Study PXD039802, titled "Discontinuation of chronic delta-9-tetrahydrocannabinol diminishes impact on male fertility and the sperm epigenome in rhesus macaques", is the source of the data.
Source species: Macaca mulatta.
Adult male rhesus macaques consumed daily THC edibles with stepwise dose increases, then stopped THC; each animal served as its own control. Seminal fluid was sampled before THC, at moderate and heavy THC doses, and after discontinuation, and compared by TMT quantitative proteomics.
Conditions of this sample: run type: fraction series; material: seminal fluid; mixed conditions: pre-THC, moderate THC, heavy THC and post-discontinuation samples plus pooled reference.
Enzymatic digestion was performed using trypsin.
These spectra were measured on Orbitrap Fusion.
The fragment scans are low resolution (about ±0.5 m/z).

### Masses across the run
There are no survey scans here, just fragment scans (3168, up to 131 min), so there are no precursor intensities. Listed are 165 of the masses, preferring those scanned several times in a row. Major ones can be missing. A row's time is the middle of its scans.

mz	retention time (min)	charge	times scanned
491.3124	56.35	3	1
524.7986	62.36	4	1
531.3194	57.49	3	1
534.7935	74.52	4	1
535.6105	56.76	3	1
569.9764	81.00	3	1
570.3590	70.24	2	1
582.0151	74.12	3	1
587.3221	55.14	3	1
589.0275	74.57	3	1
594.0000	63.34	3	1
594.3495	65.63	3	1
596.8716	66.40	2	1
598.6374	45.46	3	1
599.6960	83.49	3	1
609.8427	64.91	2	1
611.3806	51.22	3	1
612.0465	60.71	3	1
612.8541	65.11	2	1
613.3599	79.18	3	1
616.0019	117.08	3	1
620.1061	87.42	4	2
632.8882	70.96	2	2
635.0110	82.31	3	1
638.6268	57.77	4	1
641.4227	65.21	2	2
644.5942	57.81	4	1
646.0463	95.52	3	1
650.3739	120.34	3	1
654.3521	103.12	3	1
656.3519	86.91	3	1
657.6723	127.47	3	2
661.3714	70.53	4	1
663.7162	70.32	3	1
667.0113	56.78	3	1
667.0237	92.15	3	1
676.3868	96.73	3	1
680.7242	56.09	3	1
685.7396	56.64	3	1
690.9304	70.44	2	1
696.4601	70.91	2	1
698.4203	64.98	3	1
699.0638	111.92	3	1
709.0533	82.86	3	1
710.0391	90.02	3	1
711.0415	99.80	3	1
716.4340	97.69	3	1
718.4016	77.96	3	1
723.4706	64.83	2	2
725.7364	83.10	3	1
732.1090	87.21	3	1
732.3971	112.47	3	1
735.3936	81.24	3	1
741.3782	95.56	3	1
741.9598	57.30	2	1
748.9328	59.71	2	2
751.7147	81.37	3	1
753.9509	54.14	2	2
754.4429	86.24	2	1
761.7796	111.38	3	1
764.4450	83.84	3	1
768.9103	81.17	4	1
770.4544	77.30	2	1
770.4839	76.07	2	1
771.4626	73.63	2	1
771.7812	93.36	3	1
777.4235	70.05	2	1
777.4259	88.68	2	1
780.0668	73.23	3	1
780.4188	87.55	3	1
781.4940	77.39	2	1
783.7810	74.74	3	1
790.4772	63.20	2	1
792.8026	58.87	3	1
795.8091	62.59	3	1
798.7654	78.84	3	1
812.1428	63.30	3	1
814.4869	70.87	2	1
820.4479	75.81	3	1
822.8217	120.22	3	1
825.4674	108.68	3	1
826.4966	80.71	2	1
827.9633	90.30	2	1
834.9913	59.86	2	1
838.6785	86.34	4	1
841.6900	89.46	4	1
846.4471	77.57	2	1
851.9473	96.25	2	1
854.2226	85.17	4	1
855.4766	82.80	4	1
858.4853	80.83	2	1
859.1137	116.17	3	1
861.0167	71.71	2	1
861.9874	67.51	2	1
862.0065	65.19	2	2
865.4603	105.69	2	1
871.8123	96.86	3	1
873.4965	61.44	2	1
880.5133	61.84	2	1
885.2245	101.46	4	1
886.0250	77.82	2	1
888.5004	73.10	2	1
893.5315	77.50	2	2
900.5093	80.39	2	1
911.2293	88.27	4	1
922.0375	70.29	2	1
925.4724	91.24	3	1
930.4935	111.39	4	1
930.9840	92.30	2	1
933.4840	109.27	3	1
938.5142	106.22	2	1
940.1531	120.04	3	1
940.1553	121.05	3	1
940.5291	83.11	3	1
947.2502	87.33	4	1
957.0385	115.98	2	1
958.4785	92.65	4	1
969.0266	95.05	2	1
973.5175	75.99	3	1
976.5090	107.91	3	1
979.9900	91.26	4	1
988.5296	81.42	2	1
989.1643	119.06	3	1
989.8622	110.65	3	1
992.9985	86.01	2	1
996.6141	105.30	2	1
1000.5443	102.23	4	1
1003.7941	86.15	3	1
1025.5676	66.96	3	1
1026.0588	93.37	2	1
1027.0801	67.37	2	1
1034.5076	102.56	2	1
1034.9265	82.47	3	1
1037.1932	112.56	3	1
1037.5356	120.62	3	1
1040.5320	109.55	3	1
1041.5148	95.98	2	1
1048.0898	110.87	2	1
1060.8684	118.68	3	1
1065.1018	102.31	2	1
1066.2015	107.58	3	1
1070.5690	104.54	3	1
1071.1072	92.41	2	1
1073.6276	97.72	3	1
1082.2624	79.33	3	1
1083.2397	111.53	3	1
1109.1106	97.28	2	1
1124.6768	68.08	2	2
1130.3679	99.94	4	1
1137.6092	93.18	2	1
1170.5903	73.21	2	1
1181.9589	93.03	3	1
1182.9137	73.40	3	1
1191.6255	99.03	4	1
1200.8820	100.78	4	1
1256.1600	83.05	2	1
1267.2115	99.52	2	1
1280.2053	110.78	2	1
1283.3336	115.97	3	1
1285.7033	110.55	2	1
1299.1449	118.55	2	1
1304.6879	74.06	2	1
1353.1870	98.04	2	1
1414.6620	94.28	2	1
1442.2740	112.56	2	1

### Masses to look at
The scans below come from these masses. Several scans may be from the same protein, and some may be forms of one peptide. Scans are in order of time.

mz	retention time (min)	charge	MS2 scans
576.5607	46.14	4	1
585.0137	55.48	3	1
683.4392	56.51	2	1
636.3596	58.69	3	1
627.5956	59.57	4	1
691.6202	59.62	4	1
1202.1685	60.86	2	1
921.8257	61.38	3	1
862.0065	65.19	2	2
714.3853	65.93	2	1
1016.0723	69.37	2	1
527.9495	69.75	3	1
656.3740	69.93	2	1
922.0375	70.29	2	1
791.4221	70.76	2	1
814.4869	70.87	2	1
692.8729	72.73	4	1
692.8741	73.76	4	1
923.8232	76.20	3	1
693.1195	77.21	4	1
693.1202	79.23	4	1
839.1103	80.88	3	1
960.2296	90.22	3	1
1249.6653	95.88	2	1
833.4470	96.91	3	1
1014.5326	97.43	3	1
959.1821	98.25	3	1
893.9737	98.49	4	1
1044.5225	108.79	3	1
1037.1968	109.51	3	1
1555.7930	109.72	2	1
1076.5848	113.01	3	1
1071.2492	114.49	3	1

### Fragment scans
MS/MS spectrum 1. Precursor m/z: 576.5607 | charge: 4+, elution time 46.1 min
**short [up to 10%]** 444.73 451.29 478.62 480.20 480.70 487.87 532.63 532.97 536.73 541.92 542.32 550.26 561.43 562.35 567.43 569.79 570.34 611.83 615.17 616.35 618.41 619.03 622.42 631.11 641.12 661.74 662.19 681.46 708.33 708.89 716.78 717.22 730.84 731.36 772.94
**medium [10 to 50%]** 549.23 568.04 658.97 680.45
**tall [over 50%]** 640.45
Annotation:
  451.29 y1
  680.45 y3
  622.42 b3
  561.43 y2-H2O or y11+++
  681.46 y3 13C
Match: [TMTpro]-SVMHEALHNHYTQK[TMTpro]
Confidence: near certain
Could also be: none
Source protein: Ig-like domain-containing protein (F7HL06)

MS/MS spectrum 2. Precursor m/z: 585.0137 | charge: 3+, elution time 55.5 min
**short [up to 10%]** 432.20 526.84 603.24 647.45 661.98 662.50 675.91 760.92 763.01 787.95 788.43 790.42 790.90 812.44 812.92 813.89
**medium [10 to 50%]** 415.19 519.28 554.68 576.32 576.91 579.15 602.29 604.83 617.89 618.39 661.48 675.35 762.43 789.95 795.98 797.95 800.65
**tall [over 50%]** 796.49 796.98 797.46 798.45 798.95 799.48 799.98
Annotation:
  432.20 y3
  602.29 y5
  617.89 y8++
  675.35 y9++
  519.28 b2
  526.84 b4++
  576.32 b5++
  604.83 b6++
  661.48 b7++
  789.95 b9++
  415.19 y3-NH3
  579.15 precursor-H2O+++
  603.24 y5 13C
Match: [TMTpro]-VDK[TMTpro]TVGLPC[Carbamidomethyl]R
Confidence: near certain
Could also be: none
Source protein: Ig-like domain-containing protein (F7HL06)

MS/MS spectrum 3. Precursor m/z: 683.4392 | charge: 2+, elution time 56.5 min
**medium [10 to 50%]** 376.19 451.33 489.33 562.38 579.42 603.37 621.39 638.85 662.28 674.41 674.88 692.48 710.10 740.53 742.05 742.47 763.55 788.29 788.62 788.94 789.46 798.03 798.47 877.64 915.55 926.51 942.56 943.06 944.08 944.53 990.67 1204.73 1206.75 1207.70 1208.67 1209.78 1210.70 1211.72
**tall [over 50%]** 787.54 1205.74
Annotation:
  451.33 y1
  579.42 y2
  692.48 y3
  763.55 y4
  877.64 y5
  990.67 y6
  376.19 b1
  489.33 b2
  603.37 b3
  787.54 b5
  915.55 b6
  562.38 y2-NH3
  674.88 precursor-H2O++
Match: [TMTpro]-AINAIQK[TMTpro]
Confidence: near certain
Could also be: none
Source protein: Dipeptidyl peptidase 1 (CTSC, F7H3F1)

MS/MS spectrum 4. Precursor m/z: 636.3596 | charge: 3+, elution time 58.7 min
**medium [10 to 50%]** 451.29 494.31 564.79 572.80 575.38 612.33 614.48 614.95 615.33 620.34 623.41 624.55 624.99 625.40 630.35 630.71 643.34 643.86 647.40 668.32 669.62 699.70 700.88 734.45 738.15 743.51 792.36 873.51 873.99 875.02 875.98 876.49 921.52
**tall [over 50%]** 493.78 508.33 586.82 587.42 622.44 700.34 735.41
Annotation:
  451.29 y1
  508.33 y2
  622.44 y3
  735.41 y4
  921.52 y5
  743.51 b4
  493.78 b6++
  586.82 b7++
  643.34 b8++
  700.34 b9++
  630.35 precursor-H2O+++
  623.41 y3 13C
Match: [TMTpro]-TVTHQDWLNGK[TMTpro]
Confidence: near certain
Could also be: none
Source protein: Ig-like domain-containing protein (F7HL06)

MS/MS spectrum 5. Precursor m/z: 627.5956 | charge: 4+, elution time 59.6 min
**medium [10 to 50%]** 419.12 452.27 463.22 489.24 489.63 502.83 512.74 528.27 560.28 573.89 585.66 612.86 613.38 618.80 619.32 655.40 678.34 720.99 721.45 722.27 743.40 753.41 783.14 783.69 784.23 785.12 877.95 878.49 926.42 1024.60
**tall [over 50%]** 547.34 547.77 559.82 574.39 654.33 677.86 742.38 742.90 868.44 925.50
Annotation:
  502.83 y6++
  559.82 y7++
  677.86 y9++
  742.38 y10++
  547.34 y12+++
  877.95 y13++
  618.80 y14+++
  654.33 b2
  753.41 b3
  868.44 b4
  925.50 b5
  1024.60 b6
  463.22 a1 or b5++
  655.40 b2 13C
  926.42 b5 13C
Match: [TMTpro]-WYVDGVEVHNAQTK[TMTpro]PR
Confidence: near certain
Could also be: none
Source protein: Ig-like domain-containing protein (F7HL06)

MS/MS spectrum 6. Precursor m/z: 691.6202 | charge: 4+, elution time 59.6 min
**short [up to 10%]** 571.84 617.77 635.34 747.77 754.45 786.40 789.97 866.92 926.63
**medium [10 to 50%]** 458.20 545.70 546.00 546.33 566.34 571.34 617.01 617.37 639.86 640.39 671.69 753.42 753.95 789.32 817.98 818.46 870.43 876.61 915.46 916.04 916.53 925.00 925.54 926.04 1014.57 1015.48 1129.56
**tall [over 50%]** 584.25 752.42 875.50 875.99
Annotation:
  571.34 y7++
  639.86 y8++
  753.95 y10++
  789.32 y11++
  817.98 y12++
  545.70 y12+++
  875.50 y13++
  584.25 y13+++
  925.00 y14++
  617.01 y14+++
  671.69 y15+++
  566.34 b2
  752.42 b3
  915.46 b4
  1014.57 b5
  1129.56 b6
  916.04 b13++ or y14-H2O++
  753.42 b3 13C
  1015.48 b5 13C
Match: [TMTpro]-FNWYVDGAEVHHAQTK[TMTpro]PR
Confidence: near certain
Could also be: none
Source protein: a variant or close relative of Ig-like domain-containing protein (F7HL06)

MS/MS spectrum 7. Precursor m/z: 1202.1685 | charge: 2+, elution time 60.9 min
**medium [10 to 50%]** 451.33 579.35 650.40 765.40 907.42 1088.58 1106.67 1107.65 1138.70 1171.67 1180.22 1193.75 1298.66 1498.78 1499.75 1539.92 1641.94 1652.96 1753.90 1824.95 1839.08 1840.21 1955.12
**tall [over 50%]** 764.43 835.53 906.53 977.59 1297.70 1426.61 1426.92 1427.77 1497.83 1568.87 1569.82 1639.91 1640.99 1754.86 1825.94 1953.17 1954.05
Annotation:
  451.33 y1
  579.35 y2
  650.40 y3
  764.43 y4
  835.53 y5
  906.53 y6
  977.59 y7
  1106.67 y8
  1652.96 y10
  1839.08 y11
  1297.70 b5
  1426.92 b6
  1497.83 b7
  1568.87 b8
  1639.91 b9
  1753.90 b10
  1824.95 b11
  1953.17 b12
  1088.58 y8-H2O
  765.40 y4 13C
  907.42 y6 13C
  1107.65 y8 13C
  1298.66 b5 13C
  1498.78 b7 13C
  1569.82 b8 13C
  1640.99 b9 13C
  1840.21 y11 13C
  1954.05 b12 13C
Match: [TMTpro]-MEWNK[TMTpro]EAAANAQK[TMTpro]
Confidence: near certain
Could also be: none
Source protein: Cysteine rich secretory protein 3 (CRISP3, F7FY55)

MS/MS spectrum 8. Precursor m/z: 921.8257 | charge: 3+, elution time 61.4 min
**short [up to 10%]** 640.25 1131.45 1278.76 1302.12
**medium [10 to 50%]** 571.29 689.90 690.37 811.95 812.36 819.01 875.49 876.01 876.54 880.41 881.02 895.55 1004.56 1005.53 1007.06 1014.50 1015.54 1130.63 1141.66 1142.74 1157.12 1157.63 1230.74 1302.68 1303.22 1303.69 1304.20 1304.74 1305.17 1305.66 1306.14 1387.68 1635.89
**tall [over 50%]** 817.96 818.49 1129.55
The same neutral mass as scan 6, at another charge, but 2 min later. The peaks in common include that scan's b5, b6, y7++, y12++ and y13++.
Annotation:
  1004.56 y6
  1141.66 y7
  571.29 y7++
  1278.76 y8
  689.90 y9++
  817.96 y12++
  875.49 y13++
  1014.50 b5
  1129.55 b6
  812.36 b11++
  880.41 b12++
  1130.63 b6 13C
Match: [TMTpro]-FNWYVDGAEVHHAQTK[TMTpro]PR
Confidence: very likely
Could also be: none
Source protein: a variant or close relative of Ig-like domain-containing protein (F7HL06)

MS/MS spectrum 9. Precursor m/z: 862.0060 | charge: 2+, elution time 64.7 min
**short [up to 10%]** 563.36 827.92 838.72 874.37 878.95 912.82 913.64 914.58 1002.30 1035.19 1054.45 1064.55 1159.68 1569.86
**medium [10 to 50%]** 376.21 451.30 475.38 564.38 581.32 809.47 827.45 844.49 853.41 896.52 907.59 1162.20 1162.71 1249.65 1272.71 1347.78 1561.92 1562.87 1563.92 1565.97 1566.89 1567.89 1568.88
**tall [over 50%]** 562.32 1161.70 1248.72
Annotation:
  451.30 y1
  564.38 y2
  809.47 y4
  896.52 y5
  1064.55 y7
  1161.70 y8
  581.32 y8++
  1248.72 y9
  1347.78 y10
  376.21 b1
  475.38 b2
  562.32 b3
  827.45 b6
  914.58 b7
  1159.68 b9
  1272.71 b10
  563.36 b3 13C
  1249.65 y9 13C
Match: [TMTpro]-AVSPPASNMLK[TMTpro]
Confidence: near certain
Could also be: none
Source protein: Cysteine rich secretory protein 3 (CRISP3, F7FY55)

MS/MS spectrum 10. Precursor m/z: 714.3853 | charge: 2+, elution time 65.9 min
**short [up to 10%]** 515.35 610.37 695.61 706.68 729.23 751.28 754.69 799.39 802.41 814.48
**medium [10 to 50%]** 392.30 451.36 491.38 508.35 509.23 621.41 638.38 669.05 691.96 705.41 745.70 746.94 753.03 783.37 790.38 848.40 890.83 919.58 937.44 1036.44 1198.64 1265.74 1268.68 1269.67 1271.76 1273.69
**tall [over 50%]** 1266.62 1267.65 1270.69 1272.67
Annotation:
  509.23 y4
  790.38 y7
  937.44 y8
  1036.44 y9
  392.30 b1
  491.38 b2
  638.38 b3
  848.40 b5
  919.58 b6
  610.37 a3
  705.41 precursor-H2O++
Match: [TMTpro]-SVFPLASC[Carbamidomethyl]SR
Confidence: near certain
Could also be: none
Source protein: Ig-like domain-containing protein (F7HL06)

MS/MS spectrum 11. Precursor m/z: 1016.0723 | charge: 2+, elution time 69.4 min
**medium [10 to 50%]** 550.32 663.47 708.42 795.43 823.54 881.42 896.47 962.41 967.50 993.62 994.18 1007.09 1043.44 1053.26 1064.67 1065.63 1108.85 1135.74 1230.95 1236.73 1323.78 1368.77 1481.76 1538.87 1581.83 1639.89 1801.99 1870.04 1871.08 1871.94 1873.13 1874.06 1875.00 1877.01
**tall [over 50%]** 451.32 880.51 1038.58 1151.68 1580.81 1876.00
Annotation:
  451.32 y1
  550.32 y2
  663.47 y3
  823.54 y4
  880.51 y5
  993.62 y6
  1064.67 y7
  1135.74 y8
  1236.73 y9
  1323.78 y10
  1538.87 y12
  1639.89 y13
  708.42 b4
  795.43 b5
  896.47 b6
  967.50 b7
  1038.58 b8
  1151.68 b9
  1368.77 b11
  1481.76 b12
  1580.81 b13
  1007.09 precursor-H2O++
  881.42 y5 13C
  1065.63 y7 13C
  1581.83 b13 13C
Match: [TMTpro]-STSQSTAALGC[Carbamidomethyl]LVK[TMTpro]
Confidence: near certain
Could also be: none
Source protein: Ig-like domain-containing protein (F7HL06)

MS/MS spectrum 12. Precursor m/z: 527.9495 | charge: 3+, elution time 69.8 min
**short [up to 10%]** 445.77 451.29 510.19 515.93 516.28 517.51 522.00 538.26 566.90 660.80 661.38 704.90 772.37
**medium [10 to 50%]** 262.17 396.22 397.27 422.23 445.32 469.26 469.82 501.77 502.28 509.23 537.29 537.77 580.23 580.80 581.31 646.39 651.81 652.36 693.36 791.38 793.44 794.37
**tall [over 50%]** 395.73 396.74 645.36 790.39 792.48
Relative to scan 10, the neutral mass is about 154.07 Da heavier. Recurring here: that scan's y4 and y7. Shifted by that mass: that scan's b2 to 645.36 (b4 here), b3 to 792.48 (b5 here).
Annotation:
  262.17 y2
  422.23 y3
  509.23 y4
  580.23 y5
  693.36 y6
  790.39 y7
  395.73 y7++
  469.26 y8++
  645.36 b4
  792.48 b5
  445.32 b6++
  501.77 b7++
  537.29 b8++
  580.80 b9++
  660.80 b10++
  772.37 y7-H2O
  651.81 b10-H2O++
  522.00 precursor-H2O+++
  510.19 y4 13C
  646.39 b4 13C
  791.38 y7 13C
  793.44 b5 13C
Match: [TMTpro]-GPSVFPLASC[Carbamidomethyl]SR
Confidence: near certain
Could also be: none
Source protein: Ig-like domain-containing protein (F7HL06)

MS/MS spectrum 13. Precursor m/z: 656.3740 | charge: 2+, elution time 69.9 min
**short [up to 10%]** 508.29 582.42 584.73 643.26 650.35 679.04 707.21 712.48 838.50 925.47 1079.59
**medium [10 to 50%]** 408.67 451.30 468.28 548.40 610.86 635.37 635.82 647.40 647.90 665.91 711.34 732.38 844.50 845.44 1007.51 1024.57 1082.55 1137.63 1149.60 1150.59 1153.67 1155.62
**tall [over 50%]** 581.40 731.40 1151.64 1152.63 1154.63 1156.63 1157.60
Annotation:
  731.40 y6
  844.50 y7
  468.28 b1
  581.40 b2
  838.50 b4
  925.47 b5
  1024.57 b6
  1137.63 b7
  650.35 a3
  647.40 precursor-H2O++
  582.42 b2 13C
  732.38 y6 13C
  845.44 y7 13C
Match: [TMTpro]-YLPC[Carbamidomethyl]SVLR
Confidence: very likely
Could also be: none
Source protein: Serpin family A member 4 (SERPINA4, A0A5F7ZU91)

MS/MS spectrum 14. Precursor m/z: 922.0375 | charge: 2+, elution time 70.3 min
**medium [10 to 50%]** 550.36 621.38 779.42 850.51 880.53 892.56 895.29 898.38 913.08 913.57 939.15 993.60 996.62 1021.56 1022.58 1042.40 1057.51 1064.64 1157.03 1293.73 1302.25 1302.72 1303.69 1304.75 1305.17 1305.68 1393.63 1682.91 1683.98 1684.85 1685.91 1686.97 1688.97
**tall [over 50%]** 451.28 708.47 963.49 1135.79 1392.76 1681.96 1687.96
Compared with scan 11, this peptide measures about 188.07 Da lighter. The peaks in common include that scan's y1, y2, y5, y6, y7 and y8. Shifted by that mass: that scan's b6 to 708.47 (b4 here), b7 to 779.42 (b5 here), b8 to 850.51 (b6 here), b9 to 963.49 (b7 here), b12 to 1293.73 (b10 here).
Annotation:
  451.28 y1
  550.36 y2
  880.53 y5
  993.60 y6
  1064.64 y7
  1135.79 y8
  708.47 b4
  779.42 b5
  850.51 b6
  963.49 b7
  1293.73 b10
  1392.76 b11
  913.08 precursor-H2O++
  1393.63 b11 13C
Match: [TMTpro]-SQSTAALGC[Carbamidomethyl]LVK[TMTpro]
Confidence: very likely
Could also be: none
Source protein: Ig-like domain-containing protein (F7HL06)

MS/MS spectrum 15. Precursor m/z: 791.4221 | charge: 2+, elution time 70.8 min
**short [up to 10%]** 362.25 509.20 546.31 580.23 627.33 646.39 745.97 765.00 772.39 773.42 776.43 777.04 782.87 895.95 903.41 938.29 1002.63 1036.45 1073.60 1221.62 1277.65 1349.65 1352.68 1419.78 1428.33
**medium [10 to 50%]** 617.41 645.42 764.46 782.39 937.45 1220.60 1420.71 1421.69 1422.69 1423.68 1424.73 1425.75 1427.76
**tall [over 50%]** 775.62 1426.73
The same neutral mass as scan 12, at another charge. Shared peaks include that scan's b4, y4 and y5.
Annotation:
  509.20 y4
  580.23 y5
  937.45 y8
  1036.45 y9
  1220.60 y11
  362.25 b1
  546.31 b3
  645.42 b4
  1002.63 b7
  1073.60 b8
  772.39 y7-H2O
  773.42 y7-NH3
  627.33 b4-H2O
  617.41 a4
  764.46 a5
  782.39 precursor-H2O++
  646.39 b4 13C
  938.29 y8 13C
  1221.62 y11 13C
Match: [TMTpro]-GPSVFPLASC[Carbamidomethyl]SR
Confidence: very likely
Could also be: none
Source protein: Ig-like domain-containing protein (F7HL06)

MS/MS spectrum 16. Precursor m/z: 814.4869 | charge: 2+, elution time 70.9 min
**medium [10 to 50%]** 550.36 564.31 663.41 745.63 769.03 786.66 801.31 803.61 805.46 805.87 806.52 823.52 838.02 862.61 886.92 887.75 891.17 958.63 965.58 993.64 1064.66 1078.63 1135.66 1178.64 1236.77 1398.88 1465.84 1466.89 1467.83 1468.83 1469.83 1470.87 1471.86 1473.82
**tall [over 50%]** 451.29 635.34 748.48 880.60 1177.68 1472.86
Compared with scan 14, the neutral mass is about 215.10 Da lighter. Shared peaks include that scan's y1, y2, y5, y6, y7 and y8. Moved by the same mass: scan 14's b5 to 564.31 (b3 here), b6 to 635.34 (b4 here), b7 to 748.48 (b5 here), b10 to 1078.63 (b8 here), b11 to 1177.68 (b9 here).
Annotation:
  451.29 y1
  550.36 y2
  663.41 y3
  823.52 y4
  880.60 y5
  993.64 y6
  1064.66 y7
  1135.66 y8
  1236.77 y9
  564.31 b3
  635.34 b4
  748.48 b5
  965.58 b7
  1078.63 b8
  1177.68 b9
  1178.64 b9 13C
Match: [TMTpro]-STAALGC[Carbamidomethyl]LVK[TMTpro]
Confidence: near certain
Could also be: none
Source protein: Ig-like domain-containing protein (F7HL06)

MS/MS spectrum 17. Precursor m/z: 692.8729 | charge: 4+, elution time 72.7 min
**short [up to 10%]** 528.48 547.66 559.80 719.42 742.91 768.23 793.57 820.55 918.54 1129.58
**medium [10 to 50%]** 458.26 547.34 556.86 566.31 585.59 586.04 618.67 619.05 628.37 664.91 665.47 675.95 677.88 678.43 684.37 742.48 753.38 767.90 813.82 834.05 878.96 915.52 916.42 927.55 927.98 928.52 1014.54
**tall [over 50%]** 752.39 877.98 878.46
Relative to scan 5, this peptide measures about 261.11 Da heavier. The peaks in common include scan 5's y7++, y9++, y10++, y12+++, y13++ and y14+++. Moved by the same mass: scan 5's b2 to 915.52 (b4 here), b3 to 1014.54 (b5 here), b4 to 1129.58 (b6 here).
Annotation:
  559.80 y7++
  628.37 y8++
  677.88 y9++
  742.48 y10++
  528.48 y11+++
  820.55 y12++
  547.34 y12+++
  877.98 y13++
  927.55 y14++
  618.67 y14+++
  566.31 b2
  752.39 b3
  915.52 b4
  1014.54 b5
  1129.58 b6
  918.54 b13++ or y14-H2O++
  753.38 b3 13C
  916.42 b4 13C
Match: [TMTpro]-FNWYVDGVEVHNAQTK[TMTpro]PR
Confidence: near certain
Could also be: none
Source protein: Ig-like domain-containing protein (F7HL06)

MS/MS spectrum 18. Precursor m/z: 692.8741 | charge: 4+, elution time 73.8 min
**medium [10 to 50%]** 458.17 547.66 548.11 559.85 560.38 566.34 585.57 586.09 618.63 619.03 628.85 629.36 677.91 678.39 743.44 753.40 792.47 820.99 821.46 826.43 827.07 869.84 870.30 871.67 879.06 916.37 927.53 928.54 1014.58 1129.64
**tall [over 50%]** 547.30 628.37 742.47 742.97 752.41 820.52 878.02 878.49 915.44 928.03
Same precursor as scan 17. The peaks in common include scan 17's y8++, y9++, y10++, y12++, y12+++, y13++, y14++ and y14+++.
Annotation:
  559.85 y7++
  628.37 y8++
  677.91 y9++
  742.47 y10++
  820.52 y12++
  547.30 y12+++
  878.02 y13++
  927.53 y14++
  619.03 y14+++
  566.34 b2
  752.41 b3
  915.44 b4
  1014.58 b5
  1129.64 b6
  753.40 b3 13C
  916.37 b4 13C
Match: [TMTpro]-FNWYVDGVEVHNAQTK[TMTpro]PR
Confidence: near certain
Could also be: none
Source protein: Ig-like domain-containing protein (F7HL06)

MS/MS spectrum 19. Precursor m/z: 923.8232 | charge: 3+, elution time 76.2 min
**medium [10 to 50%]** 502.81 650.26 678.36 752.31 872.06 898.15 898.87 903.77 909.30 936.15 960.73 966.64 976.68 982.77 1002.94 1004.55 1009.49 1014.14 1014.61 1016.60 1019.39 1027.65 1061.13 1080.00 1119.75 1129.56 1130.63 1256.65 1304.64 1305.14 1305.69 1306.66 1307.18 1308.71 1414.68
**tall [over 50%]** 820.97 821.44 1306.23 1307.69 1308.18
Against scan 18, the neutral mass is about 0.98 Da heavier. Recurring here: that scan's b3, b5, b6, y9++ and y12++.
Annotation:
  1004.55 y6
  502.81 y6++
  1119.75 y7
  1256.65 y8
  678.36 y9++
  820.97 y12++
  1009.49 y15++
  752.31 b3
  1014.61 b5
  1129.56 b6
  1414.68 b9
  982.77 b14++
  1130.63 b6 13C
Match: [TMTpro]-FNWYVDGVEVHN[Deamidated]AQTK[TMTpro]PR
Confidence: likely
Could also be: [TMTpro]-FNWYVDGVEVHNAQ[Deamidated]TK[TMTpro]PR, long shot
The peaks do not settle the modification site.
Source protein: Ig-like domain-containing protein (F7HL06)

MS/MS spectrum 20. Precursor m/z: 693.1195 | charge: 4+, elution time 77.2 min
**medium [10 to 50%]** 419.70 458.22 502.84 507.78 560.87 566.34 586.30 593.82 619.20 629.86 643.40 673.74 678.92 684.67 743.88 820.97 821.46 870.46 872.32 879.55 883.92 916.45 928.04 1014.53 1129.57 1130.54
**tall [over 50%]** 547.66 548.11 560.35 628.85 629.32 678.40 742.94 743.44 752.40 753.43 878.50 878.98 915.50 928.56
Against scan 18, this peptide measures about 0.98 Da heavier. Shared peaks include that scan's b6, y8++, y9++, y10++, y12++, y12+++, y13++ and y14+++.
Annotation:
  502.84 y6++
  560.35 y7++
  628.85 y8++
  678.40 y9++
  742.94 y10++
  820.97 y12++
  547.66 y12+++
  878.50 y13++
  586.30 y13+++
  928.04 y14++
  619.20 y14+++
  673.74 y15+++
  566.34 b2
  752.40 b3
  915.50 b4
  1014.53 b5
  507.78 b5++
  1129.57 b6
  593.82 b7++
  643.40 b8++
  883.92 b12++
  753.43 b3 13C
  916.45 b4 13C
  1130.54 b6 13C
Match: [TMTpro]-FNWYVDGVEVHN[Deamidated]AQTK[TMTpro]PR
Confidence: very likely
Could also be: [TMTpro]-FNWYVDGVEVHNAQ[Deamidated]TK[TMTpro]PR, long shot
The peaks do not settle the modification site.
Source protein: Ig-like domain-containing protein (F7HL06)

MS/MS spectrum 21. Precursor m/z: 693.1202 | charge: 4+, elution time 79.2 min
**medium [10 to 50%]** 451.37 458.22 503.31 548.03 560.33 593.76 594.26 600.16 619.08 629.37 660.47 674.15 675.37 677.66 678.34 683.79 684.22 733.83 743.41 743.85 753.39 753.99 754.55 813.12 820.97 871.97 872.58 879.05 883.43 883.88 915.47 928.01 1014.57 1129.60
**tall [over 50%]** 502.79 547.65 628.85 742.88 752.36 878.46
The same precursor as scan 20, but 2 min later. The peaks in common include that scan's y8++, y9++, y10++, y12++, y12+++, y13++, y14++ and y14+++.
Annotation:
  502.79 y6++
  560.33 y7++
  628.85 y8++
  678.34 y9++
  742.88 y10++
  820.97 y12++
  547.65 y12+++
  878.46 y13++
  928.01 y14++
  619.08 y14+++
  752.36 b3
  915.47 b4
  1014.57 b5
  1129.60 b6
  883.43 b12++
  753.39 b3 13C
Match: [TMTpro]-FNWYVDGVEVHN[Deamidated]AQTK[TMTpro]PR
Confidence: very likely
Could also be: [TMTpro]-FNWYVDGVEVHNAQ[Deamidated]TK[TMTpro]PR, long shot
The peaks do not settle the modification site.
Source protein: Ig-like domain-containing protein (F7HL06)

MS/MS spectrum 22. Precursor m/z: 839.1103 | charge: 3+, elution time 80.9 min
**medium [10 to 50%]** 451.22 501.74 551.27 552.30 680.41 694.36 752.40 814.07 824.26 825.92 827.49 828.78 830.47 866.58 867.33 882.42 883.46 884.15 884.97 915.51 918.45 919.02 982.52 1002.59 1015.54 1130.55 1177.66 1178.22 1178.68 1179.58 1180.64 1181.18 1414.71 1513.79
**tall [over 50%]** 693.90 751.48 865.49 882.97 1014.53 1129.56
Compared with scan 17, the neutral mass is about 253.15 Da lighter. Recurring here: scan 17's b4, b5 and b6. Moved by the same mass, divided by the ion's charge: scan 17's y9++ to 551.27 (y7++ here), y12++ to 693.90 (y10++ here).
Annotation:
  451.22 y1
  552.30 y2
  680.41 y3
  751.48 y4
  865.49 y5
  1002.59 y6
  551.27 y7++
  693.90 y10++
  882.42 y13++
  915.51 b4
  1014.53 b5
  1129.56 b6
  1414.71 b9
  1513.79 b10
  825.92 b11++
  918.45 b13++
  982.52 b14++
  501.74 y6++ or y11+++
  866.58 y5 13C
  1015.54 b5 13C
  1130.55 b6 13C
Match: [TMTpro]-FNWYVDGVEVHNAQTK[TMTpro]
Confidence: near certain
Could also be: none
Source protein: Ig-like domain-containing protein (F7HL06)

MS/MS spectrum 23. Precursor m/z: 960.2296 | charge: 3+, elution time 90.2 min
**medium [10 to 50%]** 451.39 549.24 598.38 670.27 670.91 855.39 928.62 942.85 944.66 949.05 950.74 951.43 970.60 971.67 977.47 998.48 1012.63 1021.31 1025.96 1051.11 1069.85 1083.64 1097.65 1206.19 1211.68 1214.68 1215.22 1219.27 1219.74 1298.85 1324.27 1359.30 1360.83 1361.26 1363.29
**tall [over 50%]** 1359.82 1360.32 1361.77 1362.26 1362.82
Annotation:
  451.39 y1
  970.60 y3
  1083.64 y4
  1211.68 y5
  1298.85 y6
  1012.63 y12++
  1219.27 y16++
  598.38 b3
  855.39 b5
  1097.65 b7
  549.24 b7++
  670.27 b9++
  998.48 b15++
  1214.68 b16++
  951.43 b6-NH3
  971.67 y3 13C
Match: [TMTpro]-HGVQELEIELQSQLSK[TMTpro]K[TMTpro]
Confidence: near certain
Could also be: none
Source protein: Keratin, type I cytoskeletal 9 (KRT9, P35527, Homo sapiens) (or a close relative), a common contaminant

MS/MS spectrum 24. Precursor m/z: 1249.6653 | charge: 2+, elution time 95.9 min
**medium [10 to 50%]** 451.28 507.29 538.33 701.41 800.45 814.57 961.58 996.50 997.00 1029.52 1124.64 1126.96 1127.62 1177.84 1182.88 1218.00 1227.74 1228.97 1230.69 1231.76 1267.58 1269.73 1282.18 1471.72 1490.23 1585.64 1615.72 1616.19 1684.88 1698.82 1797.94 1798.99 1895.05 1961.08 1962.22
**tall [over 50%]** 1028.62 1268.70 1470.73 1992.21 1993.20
Annotation:
  451.28 y1
  538.33 y2
  814.57 y4
  961.58 y5
  1124.64 y6
  1268.70 y8
  1470.73 y10
  1585.64 y11
  1698.82 y12
  1895.05 y14
  1992.21 y15
  996.50 y15++
  507.29 b2
  800.45 b5
  1028.62 b7
  1230.69 b9
  1684.88 b13
  1961.08 b15
  701.41 y3 or b4
  1797.94 y13 or b14
  1029.52 b7 13C
  1231.76 b9 13C
  1269.73 y8 13C
  1471.72 y10 13C
  1962.22 b15 13C
  1993.20 y15 13C
Match: [TMTpro]-TTPPVLDSDGSYFLYSK[TMTpro]
Confidence: near certain
Could also be: none
Source protein: Ig-like domain-containing protein (F7HL06)

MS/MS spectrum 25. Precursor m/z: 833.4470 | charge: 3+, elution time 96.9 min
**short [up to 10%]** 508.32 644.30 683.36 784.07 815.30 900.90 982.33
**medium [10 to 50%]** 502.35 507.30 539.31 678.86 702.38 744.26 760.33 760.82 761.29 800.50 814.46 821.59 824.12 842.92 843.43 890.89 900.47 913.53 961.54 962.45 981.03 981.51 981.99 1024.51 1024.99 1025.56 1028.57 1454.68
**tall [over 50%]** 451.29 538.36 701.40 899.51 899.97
The same neutral mass as scan 24, at another charge. The peaks in common include that scan's b2, b5, b7, y1, y2, y4 and y5.
Annotation:
  451.29 y1
  538.36 y2
  814.46 y4
  961.54 y5
  507.30 b2
  800.50 b5
  913.53 b6
  1028.57 b7
  644.30 b10++
  842.92 b13++
  981.03 b15++
  1024.51 b16++
  678.86 b11-H2O++
  760.33 b12-H2O++
  701.40 y3 or b4
  899.51 y13++ or b14++
  508.32 b2 13C
  539.31 y2 13C
  815.30 y4 13C
  962.45 y5 13C
Match: [TMTpro]-TTPPVLDSDGSYFLYSK[TMTpro]
Confidence: near certain
Could also be: none
Source protein: Ig-like domain-containing protein (F7HL06)

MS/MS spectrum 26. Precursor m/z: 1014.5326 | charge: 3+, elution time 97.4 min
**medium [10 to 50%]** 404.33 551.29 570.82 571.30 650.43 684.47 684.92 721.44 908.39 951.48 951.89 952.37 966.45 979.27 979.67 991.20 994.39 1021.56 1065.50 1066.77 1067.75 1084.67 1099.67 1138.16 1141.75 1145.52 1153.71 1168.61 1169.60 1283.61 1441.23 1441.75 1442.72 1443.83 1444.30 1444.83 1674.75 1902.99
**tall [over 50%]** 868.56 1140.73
Annotation:
  1140.73 y4
  570.82 y4++
  684.47 y6++
  1067.75 y12++
  908.39 b5
  1021.56 b6
  1168.61 b7
  1283.61 b8
  1674.75 b11
  951.48 b13++
  991.20 b14-H2O++
  1141.75 y4 13C
  1169.60 b7 13C
Match: [TMTpro]-LQSC[Carbamidomethyl]DLFDEFDNIPC[Carbamidomethyl]K[TMTpro]K[TMTpro]
Confidence: very likely
Could also be: none
Source protein: Type 2 lactosamine alpha-2,3-sialyltransferase (ST3GAL6, A0A5F8AA79)

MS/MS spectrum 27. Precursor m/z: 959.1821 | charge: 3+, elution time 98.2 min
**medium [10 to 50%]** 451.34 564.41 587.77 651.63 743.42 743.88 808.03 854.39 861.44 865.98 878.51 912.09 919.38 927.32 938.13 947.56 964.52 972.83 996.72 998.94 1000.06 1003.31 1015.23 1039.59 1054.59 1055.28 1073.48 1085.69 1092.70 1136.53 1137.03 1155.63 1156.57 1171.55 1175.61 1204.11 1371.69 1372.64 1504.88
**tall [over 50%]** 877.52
Annotation:
  451.34 y1
  564.41 y2
  877.52 y5
  964.52 y6
  1175.61 y9
  861.44 y14++
  854.39 b4
  1054.59 b6
  1155.63 b7
  1000.06 b16++
  1039.59 b17-H2O++
  1204.11 b20-H2O++
  947.56 y6-NH3 or b15-H2O++
  878.51 y5 13C
Match: [TMTpro]-C[Carbamidomethyl]YLITVTPVYADGPGSPESIK[TMTpro]
Confidence: very likely
Could also be: none
Source protein: Interleukin-6 receptor subunit beta (IL6ST, F7FXB6)

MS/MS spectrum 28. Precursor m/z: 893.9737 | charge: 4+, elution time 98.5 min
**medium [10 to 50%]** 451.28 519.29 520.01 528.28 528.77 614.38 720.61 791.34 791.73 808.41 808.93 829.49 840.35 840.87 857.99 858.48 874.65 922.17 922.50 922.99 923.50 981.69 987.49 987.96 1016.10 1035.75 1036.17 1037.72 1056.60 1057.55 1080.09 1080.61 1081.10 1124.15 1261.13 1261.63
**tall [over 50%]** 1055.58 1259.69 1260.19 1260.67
Annotation:
  451.28 y1
  614.38 y2
  829.49 y4
  1055.58 y6
  528.28 y6++
  808.41 b9++
  858.48 b10++
  922.50 b11++
  1080.09 b13++
  1259.69 b17++
  1056.60 y6 13C
Match: [TMTpro]-K[TMTpro]GFYPSDIVVEWESSGQPENTYK[TMTpro]
Confidence: very likely
Could also be: none
Source protein: a variant or close relative of Ig-like domain-containing protein (F7HL06)

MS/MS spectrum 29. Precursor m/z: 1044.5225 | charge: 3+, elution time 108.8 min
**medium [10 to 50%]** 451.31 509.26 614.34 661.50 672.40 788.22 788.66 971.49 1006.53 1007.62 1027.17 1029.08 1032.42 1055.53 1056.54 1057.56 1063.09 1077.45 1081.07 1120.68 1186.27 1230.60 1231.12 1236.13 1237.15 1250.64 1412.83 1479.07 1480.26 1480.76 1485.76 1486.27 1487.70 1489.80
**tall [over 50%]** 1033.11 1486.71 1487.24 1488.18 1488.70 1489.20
Annotation:
  451.31 y1
  614.34 y2
  1077.45 y6
  1081.07 y16++
  1230.60 y19++
  509.26 b2
  672.40 b3
  971.49 b6
  1250.64 b20-H2O++
Match: [TMTpro]-GFYPSDIVVEWASNGQPENTYK[TMTpro] + a sodium ion in place of a proton (+21.982 Da) (site open)
Confidence: toss-up
Could also be: none
Source protein: Ig-like domain-containing protein (F7HL06), if the peptide is right

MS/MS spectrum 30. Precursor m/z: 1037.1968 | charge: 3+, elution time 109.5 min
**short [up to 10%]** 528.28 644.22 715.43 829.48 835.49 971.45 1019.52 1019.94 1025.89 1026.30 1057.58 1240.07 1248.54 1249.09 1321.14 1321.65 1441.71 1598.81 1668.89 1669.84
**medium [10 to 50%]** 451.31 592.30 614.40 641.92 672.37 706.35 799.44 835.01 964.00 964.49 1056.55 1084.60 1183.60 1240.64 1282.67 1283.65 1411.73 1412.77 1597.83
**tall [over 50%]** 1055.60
Annotation:
  451.31 y1
  614.40 y2
  715.43 y3
  829.48 y4
  1055.60 y6
  528.28 y6++
  1240.64 y8
  1441.71 y10
  672.37 b3
  971.45 b6
  1084.60 b7
  1282.67 b9
  641.92 b9++
  1411.73 b10
  706.35 b10++
  1597.83 b11
  799.44 b11++
  1668.89 b12
  835.01 b12++
  1248.54 b20++
  1321.14 b21-H2O++
  644.22 a3
  592.30 y7++ or b8++
  964.00 y14++ or b15++
  1183.60 y7 or b8
  1056.55 y6 13C
  1283.65 b9 13C
  1412.77 b10 13C
  1598.81 b11 13C
  1669.84 b12 13C
Match: [TMTpro]-GFYPSDIVVEWASNGQPENTYK[TMTpro]
Confidence: near certain
Could also be: none
Source protein: Ig-like domain-containing protein (F7HL06)

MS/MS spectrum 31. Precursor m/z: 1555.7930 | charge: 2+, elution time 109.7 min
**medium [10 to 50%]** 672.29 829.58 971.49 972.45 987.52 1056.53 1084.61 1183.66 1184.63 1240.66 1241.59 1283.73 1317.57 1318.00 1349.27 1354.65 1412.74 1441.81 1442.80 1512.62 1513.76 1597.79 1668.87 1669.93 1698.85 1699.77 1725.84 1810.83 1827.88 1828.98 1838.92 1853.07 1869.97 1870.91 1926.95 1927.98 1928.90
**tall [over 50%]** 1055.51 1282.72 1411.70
Annotation:
  829.58 y4
  1055.51 y6
  1240.66 y8
  1354.65 y9
  1441.81 y10
  1512.62 y11
  1698.85 y12
  1827.88 y13
  1926.95 y14
  672.29 b3
  971.49 b6
  1084.61 b7
  1282.72 b9
  1411.70 b10
  1597.79 b11
  1668.87 b12
  1869.97 b14
  1810.83 y13-NH3
  1183.66 y7 or b8
  972.45 b6 13C
  1056.53 y6 13C
  1241.59 y8 13C
  1283.73 b9 13C
  1412.74 b10 13C
  1442.80 y10 13C
  1669.93 b12 13C
  1699.77 y12 13C
  1828.98 y13 13C
  1870.91 b14 13C
  1927.98 y14 13C
Match: [TMTpro]-GFYPSDIVVEWASNGQPENTYK[TMTpro] selected as M+1
Confidence: very likely
Could also be: none
Source protein: Ig-like domain-containing protein (F7HL06)

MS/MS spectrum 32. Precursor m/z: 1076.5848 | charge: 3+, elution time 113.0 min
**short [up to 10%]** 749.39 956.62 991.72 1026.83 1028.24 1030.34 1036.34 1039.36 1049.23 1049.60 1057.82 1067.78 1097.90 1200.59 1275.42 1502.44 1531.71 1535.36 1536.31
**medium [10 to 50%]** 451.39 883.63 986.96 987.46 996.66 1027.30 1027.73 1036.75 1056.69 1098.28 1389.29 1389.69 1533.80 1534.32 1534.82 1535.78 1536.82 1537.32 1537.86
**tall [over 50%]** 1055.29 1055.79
Annotation:
  451.39 y1
  883.63 y2
  996.66 y3
  1067.78 y4
  956.62 y11++
  749.39 b4
  1389.29 b18++
  1049.60 y4-H2O
Match: [TMTpro]-SDLEM[Oxidation]QYETLQEELMALK[TMTpro]K[TMTpro]
Confidence: very likely
Could also be: none
Source protein: Keratin, type I cytoskeletal 9 (KRT9, P35527, Homo sapiens) (or a close relative), a common contaminant

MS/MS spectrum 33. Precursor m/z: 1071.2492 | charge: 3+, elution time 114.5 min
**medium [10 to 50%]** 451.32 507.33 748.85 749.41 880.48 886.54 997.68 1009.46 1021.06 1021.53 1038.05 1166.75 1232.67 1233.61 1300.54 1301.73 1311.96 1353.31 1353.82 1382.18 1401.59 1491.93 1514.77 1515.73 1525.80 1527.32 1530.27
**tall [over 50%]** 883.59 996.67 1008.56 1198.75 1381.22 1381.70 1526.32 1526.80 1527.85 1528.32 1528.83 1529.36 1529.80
Relative to scan 32, the neutral mass is about 16.01 Da lighter. The peaks in common include that scan's b4, y1, y2 and y3. Moved by the same mass, divided by the ion's charge: that scan's b18++ to 1381.22.
Annotation:
  451.32 y1
  883.59 y2
  996.67 y3
  1198.75 y5
  1311.96 y6
  1021.53 y12++
  1166.75 y14++
  1232.67 y15++
  1353.31 y17++
  507.33 b2
  749.41 b4
  880.48 b5
  1008.56 b6
  1300.54 b8
  1401.59 b9
  1514.77 b10
  886.54 b12++
  1381.22 b18++
  748.85 b10-H2O++
  997.68 y3 13C
  1009.46 b6 13C
  1301.73 b8 13C
  1515.73 b10 13C
Match: [TMTpro]-SDLEMQYETLQEELMALK[TMTpro]K[TMTpro]
Confidence: near certain
Could also be: none
Source protein: Keratin, type I cytoskeletal 9 (KRT9, P35527, Homo sapiens) (or a close relative), a common contaminant

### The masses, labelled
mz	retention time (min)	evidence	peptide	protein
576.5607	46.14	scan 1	[TMTpro]-SVMHEALHNHYTQK[TMTpro]	Ig-like domain-containing protein (F7HL06)
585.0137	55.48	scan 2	[TMTpro]-VDK[TMTpro]TVGLPC[Carbamidomethyl]R	Ig-like domain-containing protein (F7HL06)
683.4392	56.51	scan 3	[TMTpro]-AINAIQK[TMTpro]	CTSC
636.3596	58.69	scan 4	[TMTpro]-TVTHQDWLNGK[TMTpro]	Ig-like domain-containing protein (F7HL06)
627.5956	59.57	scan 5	[TMTpro]-WYVDGVEVHNAQTK[TMTpro]PR	Ig-like domain-containing protein (F7HL06)
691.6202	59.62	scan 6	[TMTpro]-FNWYVDGAEVHHAQTK[TMTpro]PR	a variant or close relative of Ig-like domain-containing protein (F7HL06)
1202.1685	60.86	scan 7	[TMTpro]-MEWNK[TMTpro]EAAANAQK[TMTpro]	CRISP3
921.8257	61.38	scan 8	[TMTpro]-FNWYVDGAEVHHAQTK[TMTpro]PR	a variant or close relative of Ig-like domain-containing protein (F7HL06)
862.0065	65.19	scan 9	[TMTpro]-AVSPPASNMLK[TMTpro]	CRISP3
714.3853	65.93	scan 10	[TMTpro]-SVFPLASC[Carbamidomethyl]SR	Ig-like domain-containing protein (F7HL06)
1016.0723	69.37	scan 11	[TMTpro]-STSQSTAALGC[Carbamidomethyl]LVK[TMTpro]	Ig-like domain-containing protein (F7HL06)
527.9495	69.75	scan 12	[TMTpro]-GPSVFPLASC[Carbamidomethyl]SR	Ig-like domain-containing protein (F7HL06)
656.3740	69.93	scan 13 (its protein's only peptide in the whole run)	[TMTpro]-YLPC[Carbamidomethyl]SVLR	SERPINA4 (rests on one peptide)
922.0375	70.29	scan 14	[TMTpro]-SQSTAALGC[Carbamidomethyl]LVK[TMTpro]	Ig-like domain-containing protein (F7HL06)
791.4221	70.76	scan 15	[TMTpro]-GPSVFPLASC[Carbamidomethyl]SR	Ig-like domain-containing protein (F7HL06)
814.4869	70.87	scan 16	[TMTpro]-STAALGC[Carbamidomethyl]LVK[TMTpro]	Ig-like domain-containing protein (F7HL06)
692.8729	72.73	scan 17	[TMTpro]-FNWYVDGVEVHNAQTK[TMTpro]PR	Ig-like domain-containing protein (F7HL06)
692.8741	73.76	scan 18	[TMTpro]-FNWYVDGVEVHNAQTK[TMTpro]PR	Ig-like domain-containing protein (F7HL06)
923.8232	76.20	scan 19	[TMTpro]-FNWYVDGVEVHN[Deamidated]AQTK[TMTpro]PR (site uncertain)	Ig-like domain-containing protein (F7HL06)
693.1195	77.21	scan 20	[TMTpro]-FNWYVDGVEVHN[Deamidated]AQTK[TMTpro]PR (site uncertain)	Ig-like domain-containing protein (F7HL06)
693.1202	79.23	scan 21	[TMTpro]-FNWYVDGVEVHN[Deamidated]AQTK[TMTpro]PR (site uncertain)	Ig-like domain-containing protein (F7HL06)
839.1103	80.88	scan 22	[TMTpro]-FNWYVDGVEVHNAQTK[TMTpro]	Ig-like domain-containing protein (F7HL06)
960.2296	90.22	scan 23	[TMTpro]-HGVQELEIELQSQLSK[TMTpro]K[TMTpro]	KRT9 of Homo sapiens (or a close relative), a contaminant
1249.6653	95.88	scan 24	[TMTpro]-TTPPVLDSDGSYFLYSK[TMTpro]	Ig-like domain-containing protein (F7HL06)
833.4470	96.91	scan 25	[TMTpro]-TTPPVLDSDGSYFLYSK[TMTpro]	Ig-like domain-containing protein (F7HL06)
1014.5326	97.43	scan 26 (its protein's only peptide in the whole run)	[TMTpro]-LQSC[Carbamidomethyl]DLFDEFDNIPC[Carbamidomethyl]K[TMTpro]K[TMTpro]	ST3GAL6 (rests on one peptide)
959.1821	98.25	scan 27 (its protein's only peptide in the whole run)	[TMTpro]-C[Carbamidomethyl]YLITVTPVYADGPGSPESIK[TMTpro]	IL6ST (rests on one peptide)
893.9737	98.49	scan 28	[TMTpro]-K[TMTpro]GFYPSDIVVEWESSGQPENTYK[TMTpro]	a variant or close relative of Ig-like domain-containing protein (F7HL06)
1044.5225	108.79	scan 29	[TMTpro]-GFYPSDIVVEWASNGQPENTYK[TMTpro], carrying a sodium ion in place of a proton (+21.982 Da) at an undetermined site (only a guess)	Ig-like domain-containing protein (F7HL06), if the peptide is right
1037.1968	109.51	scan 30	[TMTpro]-GFYPSDIVVEWASNGQPENTYK[TMTpro]	Ig-like domain-containing protein (F7HL06)
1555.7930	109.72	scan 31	[TMTpro]-GFYPSDIVVEWASNGQPENTYK[TMTpro] selected as M+1	Ig-like domain-containing protein (F7HL06)
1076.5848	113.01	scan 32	[TMTpro]-SDLEM[Oxidation]QYETLQEELMALK[TMTpro]K[TMTpro]	KRT9 of Homo sapiens (or a close relative), a contaminant
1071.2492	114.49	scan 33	[TMTpro]-SDLEMQYETLQEELMALK[TMTpro]K[TMTpro]	KRT9 of Homo sapiens (or a close relative), a contaminant

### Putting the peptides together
- Scans 1, 2, 4, 5, 6, 8, 10, 11, 12, 14, 15, 16, 17, 18, 19, 20, 21, 22, 24, 25, 28, 30 and 31: 15 peptides of Ig-like domain-containing protein (F7HL06) or of its close relatives. Scan 29 may belong here too.
- Scans 7 and 9: 2 peptides of Cysteine rich secretory protein 3 (CRISP3, F7FY55). These scans cover residues 102-125 of its 295 residues.
- Scans 23, 32 and 33: 2 peptides of Keratin, type I cytoskeletal 9 (KRT9, P35527, Homo sapiens), a common contaminant. These scans cover residues 272-290 and 375-391 of its 623 residues.